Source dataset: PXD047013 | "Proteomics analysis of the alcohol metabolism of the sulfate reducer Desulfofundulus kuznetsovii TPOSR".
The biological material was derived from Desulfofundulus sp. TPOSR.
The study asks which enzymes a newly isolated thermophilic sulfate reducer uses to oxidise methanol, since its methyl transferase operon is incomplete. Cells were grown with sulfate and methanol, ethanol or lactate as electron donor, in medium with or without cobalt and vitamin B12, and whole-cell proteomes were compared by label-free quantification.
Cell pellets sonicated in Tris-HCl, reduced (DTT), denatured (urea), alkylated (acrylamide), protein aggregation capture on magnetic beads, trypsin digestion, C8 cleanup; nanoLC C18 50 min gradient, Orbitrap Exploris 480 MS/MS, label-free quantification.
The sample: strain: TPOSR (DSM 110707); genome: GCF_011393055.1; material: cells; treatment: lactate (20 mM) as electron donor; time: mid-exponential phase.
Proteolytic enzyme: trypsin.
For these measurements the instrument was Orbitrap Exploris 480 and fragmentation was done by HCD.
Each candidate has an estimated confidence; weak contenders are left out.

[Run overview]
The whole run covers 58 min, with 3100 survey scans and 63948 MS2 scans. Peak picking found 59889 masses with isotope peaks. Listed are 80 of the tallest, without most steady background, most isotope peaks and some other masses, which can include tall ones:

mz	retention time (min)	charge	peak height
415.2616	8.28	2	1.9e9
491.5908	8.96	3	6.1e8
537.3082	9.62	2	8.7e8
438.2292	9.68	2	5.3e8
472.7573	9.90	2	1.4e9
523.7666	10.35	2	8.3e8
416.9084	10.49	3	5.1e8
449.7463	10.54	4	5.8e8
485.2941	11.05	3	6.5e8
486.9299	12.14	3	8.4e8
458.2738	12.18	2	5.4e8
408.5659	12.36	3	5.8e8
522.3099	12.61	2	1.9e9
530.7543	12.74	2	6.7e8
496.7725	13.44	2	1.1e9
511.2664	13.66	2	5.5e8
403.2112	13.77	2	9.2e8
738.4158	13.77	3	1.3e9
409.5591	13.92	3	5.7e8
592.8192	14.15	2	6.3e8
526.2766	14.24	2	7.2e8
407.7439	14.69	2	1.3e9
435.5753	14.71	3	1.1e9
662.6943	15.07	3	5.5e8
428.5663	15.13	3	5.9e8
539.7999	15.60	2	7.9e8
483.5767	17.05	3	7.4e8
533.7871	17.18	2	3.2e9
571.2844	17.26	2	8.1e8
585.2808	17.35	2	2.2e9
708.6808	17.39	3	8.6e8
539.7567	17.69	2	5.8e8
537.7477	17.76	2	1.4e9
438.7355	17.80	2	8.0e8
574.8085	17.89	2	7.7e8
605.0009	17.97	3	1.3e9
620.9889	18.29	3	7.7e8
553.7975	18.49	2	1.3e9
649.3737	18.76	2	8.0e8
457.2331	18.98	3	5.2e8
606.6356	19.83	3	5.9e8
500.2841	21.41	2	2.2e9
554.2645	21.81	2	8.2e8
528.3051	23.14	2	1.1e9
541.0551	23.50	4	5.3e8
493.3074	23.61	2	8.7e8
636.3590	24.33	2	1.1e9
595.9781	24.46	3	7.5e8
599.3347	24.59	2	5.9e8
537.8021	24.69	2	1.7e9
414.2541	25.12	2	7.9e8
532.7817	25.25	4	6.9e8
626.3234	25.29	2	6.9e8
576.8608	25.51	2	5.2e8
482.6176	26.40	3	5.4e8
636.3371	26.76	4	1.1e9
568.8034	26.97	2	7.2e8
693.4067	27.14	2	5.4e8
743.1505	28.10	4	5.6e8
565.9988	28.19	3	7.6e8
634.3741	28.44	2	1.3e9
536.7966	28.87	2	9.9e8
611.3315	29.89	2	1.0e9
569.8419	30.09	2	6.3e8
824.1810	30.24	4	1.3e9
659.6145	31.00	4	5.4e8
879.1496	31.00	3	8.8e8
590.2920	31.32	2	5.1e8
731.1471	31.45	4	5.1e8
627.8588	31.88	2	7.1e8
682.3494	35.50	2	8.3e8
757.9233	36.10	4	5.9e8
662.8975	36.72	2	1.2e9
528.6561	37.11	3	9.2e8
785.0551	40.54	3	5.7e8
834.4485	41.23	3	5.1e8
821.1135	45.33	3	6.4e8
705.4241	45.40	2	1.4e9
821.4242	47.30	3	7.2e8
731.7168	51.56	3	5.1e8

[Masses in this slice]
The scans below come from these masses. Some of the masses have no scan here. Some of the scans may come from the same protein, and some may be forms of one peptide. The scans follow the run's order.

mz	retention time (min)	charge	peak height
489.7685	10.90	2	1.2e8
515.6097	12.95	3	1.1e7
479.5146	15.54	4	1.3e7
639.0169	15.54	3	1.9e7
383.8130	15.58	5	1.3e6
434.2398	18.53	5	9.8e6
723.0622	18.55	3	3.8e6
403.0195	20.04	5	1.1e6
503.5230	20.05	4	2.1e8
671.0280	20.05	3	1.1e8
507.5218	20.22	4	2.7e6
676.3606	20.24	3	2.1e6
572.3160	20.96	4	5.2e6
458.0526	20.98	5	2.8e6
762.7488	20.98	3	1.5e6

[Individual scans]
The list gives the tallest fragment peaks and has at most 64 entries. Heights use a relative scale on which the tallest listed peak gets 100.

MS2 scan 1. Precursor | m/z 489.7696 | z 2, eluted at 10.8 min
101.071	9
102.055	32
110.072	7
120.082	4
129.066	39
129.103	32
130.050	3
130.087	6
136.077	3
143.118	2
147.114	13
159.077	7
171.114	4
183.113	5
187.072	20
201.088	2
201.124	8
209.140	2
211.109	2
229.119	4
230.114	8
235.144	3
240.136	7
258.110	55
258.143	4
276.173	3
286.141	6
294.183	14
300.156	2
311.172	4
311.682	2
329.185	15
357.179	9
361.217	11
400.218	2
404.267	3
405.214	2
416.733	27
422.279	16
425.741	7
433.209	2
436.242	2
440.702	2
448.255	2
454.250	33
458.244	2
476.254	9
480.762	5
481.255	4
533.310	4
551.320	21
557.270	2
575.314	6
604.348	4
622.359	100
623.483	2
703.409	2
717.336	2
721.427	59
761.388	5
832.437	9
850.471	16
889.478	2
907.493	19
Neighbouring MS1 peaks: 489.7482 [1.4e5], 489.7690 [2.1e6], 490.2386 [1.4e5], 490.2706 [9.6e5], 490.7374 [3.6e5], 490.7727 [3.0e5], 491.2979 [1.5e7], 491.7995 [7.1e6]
Possible sequences:
1. AGEVAEKFK	secure
Fragment ions:
101.071  a2+
102.055  immonium E
120.082  immonium F
129.066  b2+
129.103  y1-H2O+
130.087  y1-NH3+
143.118  internal-VA-CO
147.114  y1+
159.077  internal-GE-CO
171.114  internal-VA
187.072  internal-GE
201.088  internal-AE
201.124  internal-EV-CO
211.109  internal-EV-H2O
229.119  internal-EV
230.114  a3+
258.110  b3+
276.173  y2-H2O+
286.141  internal-GEV
294.183  y2+
300.156  internal-EVA
311.682  y5++
329.185  a4+
357.179  b4+
361.217  y6++
404.267  y3-H2O+
405.214  internal-EKF
416.733  y7-H2O++
422.279  y3+
425.741  y7++
454.250  y8++
476.254  internal-AEKF
480.762  prec-H2O++
481.255  prec-NH3++
533.310  y4-H2O+
551.320  y4+
604.348  y5-H2O+
622.359  y5+
721.427  y6+
850.471  y7+
889.478  y8-H2O+
907.493  y8+

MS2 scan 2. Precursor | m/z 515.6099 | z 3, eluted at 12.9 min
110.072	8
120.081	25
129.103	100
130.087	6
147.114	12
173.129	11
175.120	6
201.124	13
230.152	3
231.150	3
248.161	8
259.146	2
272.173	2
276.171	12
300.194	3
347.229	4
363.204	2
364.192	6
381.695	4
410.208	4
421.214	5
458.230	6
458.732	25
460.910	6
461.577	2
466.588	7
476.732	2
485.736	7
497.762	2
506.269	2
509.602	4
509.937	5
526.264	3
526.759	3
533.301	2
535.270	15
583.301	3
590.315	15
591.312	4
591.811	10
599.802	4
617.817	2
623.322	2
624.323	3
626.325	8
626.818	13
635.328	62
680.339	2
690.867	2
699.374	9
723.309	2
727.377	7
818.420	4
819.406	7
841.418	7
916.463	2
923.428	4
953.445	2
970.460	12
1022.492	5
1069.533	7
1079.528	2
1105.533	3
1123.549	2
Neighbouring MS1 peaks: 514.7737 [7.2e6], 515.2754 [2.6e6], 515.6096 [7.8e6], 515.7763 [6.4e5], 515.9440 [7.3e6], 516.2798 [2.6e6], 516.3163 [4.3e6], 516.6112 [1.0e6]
Possible sequences:
1. FKSLVENHGGEVTK	secure
Fragment ions:
110.072  immonium H
120.081  immonium F
129.103  y1-H2O+
130.087  y1-NH3+
147.114  y1+
173.129  internal-SL-CO
201.124  internal-SL
230.152  y2-H2O+
248.161  y2+
259.146  b2-NH3+
276.171  b2+
300.194  internal-SLV
347.229  y3+
363.204  b3+
364.192  y7++
421.214  y8++
466.588  y13+++
476.732  y9-H2O++
485.736  y9++
497.762  b9-H2O++
509.602  prec-H2O+++
509.937  prec-NH3+++
526.759  b10-NH3++
533.301  y5+
535.270  b10++
583.301  y11-NH3++
590.315  y6+
591.811  y11++
599.802  b11++
626.325  y12-H2O++
626.818  y12-NH3++
635.328  y12++
690.867  y13-NH3++
699.374  y13++
727.377  y7+
841.418  y8+
953.445  y9-NH3+
970.460  y9+
1069.533  b10+

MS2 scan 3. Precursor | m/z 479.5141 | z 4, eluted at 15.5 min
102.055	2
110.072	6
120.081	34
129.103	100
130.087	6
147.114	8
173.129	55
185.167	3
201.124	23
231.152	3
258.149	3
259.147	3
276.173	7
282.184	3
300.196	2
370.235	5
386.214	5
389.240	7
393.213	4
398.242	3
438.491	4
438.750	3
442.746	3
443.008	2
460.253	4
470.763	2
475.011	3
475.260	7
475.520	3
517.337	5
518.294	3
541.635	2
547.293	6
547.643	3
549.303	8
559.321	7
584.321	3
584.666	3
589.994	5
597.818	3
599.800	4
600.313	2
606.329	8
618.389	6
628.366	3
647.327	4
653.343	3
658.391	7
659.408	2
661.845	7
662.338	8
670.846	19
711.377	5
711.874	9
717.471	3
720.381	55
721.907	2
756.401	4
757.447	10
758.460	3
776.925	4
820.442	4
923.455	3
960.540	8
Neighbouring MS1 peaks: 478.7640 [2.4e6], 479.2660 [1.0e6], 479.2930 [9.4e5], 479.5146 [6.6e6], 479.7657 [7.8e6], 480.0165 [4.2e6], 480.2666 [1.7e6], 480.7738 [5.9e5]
Compared with scan 2, this peptide measures about 370.22 Da heavier. Recurring here: that scan's b2+, b11++ and y1+. Shifted by that mass, divided by the ion's charge: scan 2's y2+ to 618.389 (y5+ here), y6+ to 960.540 (y9+ here), y7++ to 549.303 (y10++ here), y8++ to 606.329 (y11++ here), y9++ to 670.846 (y12++ here).
Possible sequences:
1. FKSLVENHGGEVTKLEK	secure
Fragment ions:
102.055  immonium E
110.072  immonium H
120.081  immonium F
129.103  y1-H2O+
130.087  y1-NH3+
147.114  y1+
173.129  internal-SL-CO
201.124  internal-SL
258.149  y2-H2O+
259.147  b2-NH3+
276.173  b2+
389.240  y3+
442.746  y16++++
475.011  prec-H2O++++
475.260  prec-NH3++++
517.337  y4+
549.303  y10++
589.994  y16+++
597.818  y11-NH3++
599.800  b11++
606.329  y11++
618.389  y5+
661.845  y12-H2O++
662.338  y12-NH3++
670.846  y12++
711.377  y13-H2O++
711.874  y13-NH3++
720.381  y13++
776.925  y14++
820.442  b15++
960.540  y9+

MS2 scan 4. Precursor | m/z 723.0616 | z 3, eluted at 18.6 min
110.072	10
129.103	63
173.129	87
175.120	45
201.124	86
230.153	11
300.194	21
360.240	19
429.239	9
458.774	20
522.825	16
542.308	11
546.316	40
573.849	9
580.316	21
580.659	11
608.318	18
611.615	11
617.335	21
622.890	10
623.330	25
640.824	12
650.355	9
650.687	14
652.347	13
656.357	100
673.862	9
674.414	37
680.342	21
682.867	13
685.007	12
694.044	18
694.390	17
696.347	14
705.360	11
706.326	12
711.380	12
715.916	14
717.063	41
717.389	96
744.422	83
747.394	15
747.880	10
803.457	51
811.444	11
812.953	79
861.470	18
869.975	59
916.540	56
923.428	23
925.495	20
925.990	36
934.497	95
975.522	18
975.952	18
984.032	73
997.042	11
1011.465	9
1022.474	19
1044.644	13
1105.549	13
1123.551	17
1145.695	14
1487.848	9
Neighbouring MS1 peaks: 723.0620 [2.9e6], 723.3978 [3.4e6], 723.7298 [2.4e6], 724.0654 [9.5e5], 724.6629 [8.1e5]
Possible sequences:
1. SLVENHGGEVTKLEKWGKR	secure
Fragment ions:
110.072  immonium H
173.129  a2+
175.120  y1+
201.124  b2+
230.153  internal-TK
300.194  b3+
360.240  y3+
429.239  b4+
458.774  y7++
522.825  y8++
546.316  y4+
622.890  y10++
652.347  a6+
656.357  y17+++
673.862  b13-H2O++
674.414  y5+
680.342  b6+
682.867  b13++
715.916  y12++
717.063  prec-H2O+++
717.389  prec-NH3+++
744.422  y13++
747.394  b14++
803.457  y6+
811.444  b15++
812.953  y14++
861.470  y15-NH3++
869.975  y15++
916.540  y7+
923.428  b9+
925.495  y16-H2O++
925.990  y16-NH3++
934.497  y16++
975.522  y17-NH3++
984.032  y17++
997.042  b18++
1044.644  y8+
1105.549  b11-H2O+
1123.551  b11+
1145.695  y9+
1487.848  y13+

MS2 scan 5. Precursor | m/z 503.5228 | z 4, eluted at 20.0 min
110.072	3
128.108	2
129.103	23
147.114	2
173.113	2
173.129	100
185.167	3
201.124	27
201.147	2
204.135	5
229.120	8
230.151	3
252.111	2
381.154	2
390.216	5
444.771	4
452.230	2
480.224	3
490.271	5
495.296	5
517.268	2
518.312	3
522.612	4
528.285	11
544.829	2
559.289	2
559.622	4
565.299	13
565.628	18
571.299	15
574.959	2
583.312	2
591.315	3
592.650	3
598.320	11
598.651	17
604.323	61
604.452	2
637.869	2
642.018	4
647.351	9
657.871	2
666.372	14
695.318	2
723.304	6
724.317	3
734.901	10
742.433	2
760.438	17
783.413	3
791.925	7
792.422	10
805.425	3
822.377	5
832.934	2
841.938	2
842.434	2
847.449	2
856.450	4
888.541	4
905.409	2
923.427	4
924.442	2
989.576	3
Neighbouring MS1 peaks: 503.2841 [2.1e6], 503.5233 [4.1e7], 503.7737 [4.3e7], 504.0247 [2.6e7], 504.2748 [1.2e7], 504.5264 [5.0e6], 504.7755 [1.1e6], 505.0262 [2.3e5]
Against scan 4, this peptide measures about 156.10 Da lighter. Shared peaks include that scan's b2+ and b9+. Shifted by that mass: scan 4's y3+ to 204.135 (y2+ here), y4+ to 390.216 (y3+ here), y5+ to 518.312 (y4+ here), y6+ to 647.351 (y5+ here), y7+ to 760.438 (y6+ here).
Possible sequences:
1. SLVENHGGEVTKLEKWGK	secure
Fragment ions:
110.072  immonium H
129.103  y1-H2O+
147.114  y1+
173.129  a2+
201.124  b2+
204.135  y2+
229.120  internal-VE
230.151  internal-TK
252.111  internal-NH
381.154  internal-ENH
390.216  y3+
444.771  y7++
480.224  internal-VENH
490.271  y13+++
495.296  y8++
518.312  y4+
528.285  y14+++
544.829  y9++
571.299  y15+++
604.323  y16+++
642.018  y17+++
647.351  y5+
666.372  y12++
734.901  y13++
742.433  y6-H2O+
760.438  y6+
783.413  y14-NH3++
791.925  y14++
792.422  y14++ isotope
856.450  y15++
888.541  y7+
905.409  b9-H2O+
923.427  b9+
989.576  y8+

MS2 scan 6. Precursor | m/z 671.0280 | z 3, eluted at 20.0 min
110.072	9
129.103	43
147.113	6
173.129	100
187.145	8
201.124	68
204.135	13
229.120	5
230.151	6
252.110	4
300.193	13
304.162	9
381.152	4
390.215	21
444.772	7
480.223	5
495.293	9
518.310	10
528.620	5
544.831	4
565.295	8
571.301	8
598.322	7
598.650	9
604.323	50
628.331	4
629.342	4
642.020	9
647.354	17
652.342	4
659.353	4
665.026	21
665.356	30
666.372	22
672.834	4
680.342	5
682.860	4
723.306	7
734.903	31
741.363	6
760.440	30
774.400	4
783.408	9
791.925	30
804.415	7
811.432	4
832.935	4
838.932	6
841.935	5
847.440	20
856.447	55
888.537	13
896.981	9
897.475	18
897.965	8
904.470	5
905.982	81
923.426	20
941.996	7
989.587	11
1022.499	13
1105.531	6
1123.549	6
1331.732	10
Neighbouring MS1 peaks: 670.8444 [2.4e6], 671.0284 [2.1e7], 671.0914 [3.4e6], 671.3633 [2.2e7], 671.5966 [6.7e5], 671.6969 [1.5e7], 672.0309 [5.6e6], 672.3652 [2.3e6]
Same neutral mass as scan 5, in a different charge state and at about the same time. The peaks in common include that scan's y9++, y12++, y13++, y14++, y15++, y15+++, y16+++ and y17+++.
Possible sequences:
1. SLVENHGGEVTKLEKWGK	secure
Fragment ions:
110.072  immonium H
129.103  y1-H2O+
147.113  y1+
173.129  a2+
201.124  b2+
204.135  y2+
229.120  internal-VE
230.151  internal-TK
252.110  internal-NH
300.193  b3+
381.152  internal-ENH
390.215  y3+
444.772  y7++
480.223  internal-VENH
495.293  y8++
518.310  y4+
544.831  y9++
571.301  y15+++
604.323  y16+++
629.342  y5-H2O+
642.020  y17+++
647.354  y5+
652.342  a6+
665.026  prec-H2O+++
665.356  prec-NH3+++
666.372  y12++
680.342  b6+
682.860  b13++
734.903  y13++
760.440  y6+
783.408  y14-NH3++
791.925  y14++
811.432  b15++
847.440  y15-H2O++
856.447  y15++
888.537  y7+
896.981  y16-H2O++
897.475  y16-NH3++
904.470  b16++
905.982  y16++
923.426  b9+
989.587  y8+
1022.499  b10+
1105.531  b11-H2O+
1123.549  b11+
1331.732  y12+

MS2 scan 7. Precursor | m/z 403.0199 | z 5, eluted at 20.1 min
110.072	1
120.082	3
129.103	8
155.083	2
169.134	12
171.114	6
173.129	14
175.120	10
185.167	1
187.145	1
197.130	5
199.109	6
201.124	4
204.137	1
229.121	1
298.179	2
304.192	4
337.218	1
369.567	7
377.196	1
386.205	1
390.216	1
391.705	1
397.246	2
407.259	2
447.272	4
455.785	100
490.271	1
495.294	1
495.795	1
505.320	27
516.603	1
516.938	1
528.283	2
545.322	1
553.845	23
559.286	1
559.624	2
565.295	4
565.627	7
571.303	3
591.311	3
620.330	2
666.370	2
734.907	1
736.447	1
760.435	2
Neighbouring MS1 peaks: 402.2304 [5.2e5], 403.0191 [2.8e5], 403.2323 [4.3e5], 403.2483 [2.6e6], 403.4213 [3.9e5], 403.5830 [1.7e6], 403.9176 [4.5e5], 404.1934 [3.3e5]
The same neutral mass as scan 6, at another charge and at about the same time. Recurring here: that scan's b2+, y2+, y3+, y6+, y8++, y12++, y13++ and y15+++.
Possible sequences:
1. SLVENHGGEVTKLEKWGK	probable
Fragment ions:
110.072  immonium H
129.103  y1-H2O+
173.129  a2+
201.124  b2+
204.137  y2+
390.216  y3+
490.271  y13+++
495.294  y8++
528.283  y14+++
571.303  y15+++
666.370  y12++
734.907  y13++
760.435  y6+

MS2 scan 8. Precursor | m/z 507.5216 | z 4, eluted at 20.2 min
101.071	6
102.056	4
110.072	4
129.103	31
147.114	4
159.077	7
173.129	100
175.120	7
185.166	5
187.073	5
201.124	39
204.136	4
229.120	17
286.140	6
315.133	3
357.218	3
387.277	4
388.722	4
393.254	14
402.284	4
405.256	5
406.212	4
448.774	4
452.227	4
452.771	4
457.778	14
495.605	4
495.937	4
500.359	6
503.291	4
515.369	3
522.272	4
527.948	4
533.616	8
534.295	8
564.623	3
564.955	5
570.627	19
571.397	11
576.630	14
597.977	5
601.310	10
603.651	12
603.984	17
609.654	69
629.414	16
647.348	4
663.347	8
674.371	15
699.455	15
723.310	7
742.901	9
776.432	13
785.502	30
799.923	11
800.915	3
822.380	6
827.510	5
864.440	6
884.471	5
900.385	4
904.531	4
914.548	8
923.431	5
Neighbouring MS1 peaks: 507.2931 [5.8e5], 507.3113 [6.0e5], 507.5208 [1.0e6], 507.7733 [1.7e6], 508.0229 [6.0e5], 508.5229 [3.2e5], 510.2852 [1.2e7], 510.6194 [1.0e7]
Against scan 7, this peptide measures about 15.99 Da heavier. Shared peaks include that scan's b2+ and y2+. Shifted by that mass, divided by the ion's charge: that scan's y3+ to 406.212, y6+ to 776.432, y8++ to 503.291, y12++ to 674.371, y13++ to 742.901.
Possible sequences:
1. SLVENHGGEVTKLEKW(ox)GK	probable
Fragment ions:
102.056  immonium E
110.072  immonium H
129.103  y1-H2O+
147.114  y1+
159.077  internal-GE-CO
173.129  a2+
187.073  internal-GE
201.124  b2+
204.136  y2+
229.120  internal-VE
286.140  internal-GEV
388.722  y6++
406.212  y3+
452.771  y7++
495.605  y13+++
495.937  y13+++ isotope
503.291  y8++
533.616  y14+++
576.630  y15+++
609.654  y16+++
647.348  y17+++
663.347  y5+
674.371  y12++
742.901  y13++
776.432  y6+
799.923  y14++
864.440  y15++
904.531  y7+
923.431  b9+

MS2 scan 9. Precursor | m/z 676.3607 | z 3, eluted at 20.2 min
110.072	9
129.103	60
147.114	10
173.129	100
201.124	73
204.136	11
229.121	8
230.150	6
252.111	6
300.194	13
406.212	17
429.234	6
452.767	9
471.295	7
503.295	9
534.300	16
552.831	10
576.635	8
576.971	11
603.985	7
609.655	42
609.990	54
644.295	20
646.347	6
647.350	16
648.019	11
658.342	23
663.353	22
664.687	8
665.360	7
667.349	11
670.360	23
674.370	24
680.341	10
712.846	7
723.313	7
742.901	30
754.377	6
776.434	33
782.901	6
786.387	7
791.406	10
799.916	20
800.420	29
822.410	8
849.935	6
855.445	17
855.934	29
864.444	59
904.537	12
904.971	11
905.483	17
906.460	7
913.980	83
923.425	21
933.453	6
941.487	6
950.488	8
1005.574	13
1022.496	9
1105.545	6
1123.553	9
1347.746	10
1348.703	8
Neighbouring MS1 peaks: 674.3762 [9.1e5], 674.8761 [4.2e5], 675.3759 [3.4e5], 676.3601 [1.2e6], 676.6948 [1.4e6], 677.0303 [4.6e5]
The same neutral mass as scan 8, in a different charge state and at about the same time. Recurring here: that scan's y8++, y12++, y13++, y14++, y15++, y15+++, y16+++ and y17+++.
Possible sequences:
1. SLVENHGGEVTKLEKW(ox)GK	probable
Fragment ions:
110.072  immonium H
129.103  y1-H2O+
147.114  y1+
173.129  a2+
201.124  b2+
204.136  y2+
229.121  internal-VE
230.150  internal-TK
252.111  internal-NH
300.194  b3+
406.212  y3+
429.234  b4+
452.767  y7++
503.295  y8++
534.300  y4+
552.831  y9++
576.635  y15+++
576.971  y15+++ isotope
609.655  y16+++
609.990  y16+++ isotope
647.350  y17+++
663.353  y5+
665.360  y12-H2O++
670.360  prec-H2O+++
674.370  y12++
680.341  b6+
742.901  y13++
776.434  y6+
791.406  y14-NH3++
799.916  y14++
800.420  y14++ isotope
855.445  y15-H2O++
855.934  y15-NH3++
864.444  y15++
904.537  y7+
904.971  y16-H2O++
913.980  y16++
923.425  b9+
1005.574  y8+
1022.496  b10+
1105.545  b11-H2O+
1123.553  b11+
1347.746  y12+

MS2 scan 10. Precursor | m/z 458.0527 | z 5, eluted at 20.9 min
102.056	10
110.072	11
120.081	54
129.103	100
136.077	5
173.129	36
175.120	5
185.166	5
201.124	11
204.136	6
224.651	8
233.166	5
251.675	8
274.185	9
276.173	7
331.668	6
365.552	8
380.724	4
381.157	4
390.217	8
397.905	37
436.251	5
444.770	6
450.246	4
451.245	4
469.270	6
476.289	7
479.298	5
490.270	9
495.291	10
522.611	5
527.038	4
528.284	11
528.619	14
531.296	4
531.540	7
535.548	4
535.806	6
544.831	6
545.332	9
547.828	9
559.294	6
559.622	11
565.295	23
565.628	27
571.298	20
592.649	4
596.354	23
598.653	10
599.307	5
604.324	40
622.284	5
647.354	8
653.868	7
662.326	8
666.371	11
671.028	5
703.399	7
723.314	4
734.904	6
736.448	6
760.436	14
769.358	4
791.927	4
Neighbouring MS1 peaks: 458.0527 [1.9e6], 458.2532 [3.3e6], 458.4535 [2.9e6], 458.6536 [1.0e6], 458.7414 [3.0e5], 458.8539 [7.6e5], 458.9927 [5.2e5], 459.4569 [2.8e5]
Relative to scan 7, this peptide measures about 275.16 Da heavier. The peaks in common include scan 7's y3+, y6+, y8++, y12++, y13++, y13+++, y14+++ and y15+++. Shifted by that mass: that scan's b2+ to 476.289 (b4+ here).
Possible sequences:
1. FKSLVENHGGEVTKLEKWGK	secure
Fragment ions:
102.056  immonium E
110.072  immonium H
120.081  immonium F
129.103  y1-H2O+
204.136  y2+
276.173  b2+
380.724  y6++
381.157  internal-ENH
390.217  y3+
436.251  y7-NH3++
444.770  y7++
476.289  b4+
490.270  y13+++
495.291  y8++
528.284  y14+++
528.619  y14+++ isotope
544.831  y9++
571.298  y15+++
604.324  y16+++
647.354  y5+
666.371  y12++
671.028  y18+++
734.904  y13++
760.436  y6+
791.927  y14++

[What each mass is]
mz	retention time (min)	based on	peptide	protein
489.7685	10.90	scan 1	AGEVAEKFK	rpsF
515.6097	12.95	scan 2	FKSLVENHGGEVTK	rpsF
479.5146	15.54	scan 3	FKSLVENHGGEVTKLEK	rpsF
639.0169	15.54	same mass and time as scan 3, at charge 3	FKSLVENHGGEVTKLEK	rpsF
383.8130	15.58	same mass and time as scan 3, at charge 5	FKSLVENHGGEVTKLEK	rpsF
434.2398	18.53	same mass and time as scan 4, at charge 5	SLVENHGGEVTKLEKWGKR	rpsF
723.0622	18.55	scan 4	SLVENHGGEVTKLEKWGKR	rpsF
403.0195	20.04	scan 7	SLVENHGGEVTKLEKWGK	rpsF
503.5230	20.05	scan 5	SLVENHGGEVTKLEKWGK	rpsF
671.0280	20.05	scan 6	SLVENHGGEVTKLEKWGK	rpsF
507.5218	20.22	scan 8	SLVENHGGEVTKLEKW(ox)GK	rpsF
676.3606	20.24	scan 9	SLVENHGGEVTKLEKW(ox)GK	rpsF
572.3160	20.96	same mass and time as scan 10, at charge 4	FKSLVENHGGEVTKLEKWGK	rpsF
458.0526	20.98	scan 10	FKSLVENHGGEVTKLEKWGK	rpsF
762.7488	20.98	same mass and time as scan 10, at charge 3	FKSLVENHGGEVTKLEKWGK	rpsF

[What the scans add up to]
- Scans 1, 2, 3, 4, 5, 6, 7, 8, 9 and 10: 6 peptides of Small ribosomal subunit protein bS6 (rpsF, A0A1M6D3X8, Desulfofundulus thermosubterraneus). These scans cover residues 19-46 of its 95 residues.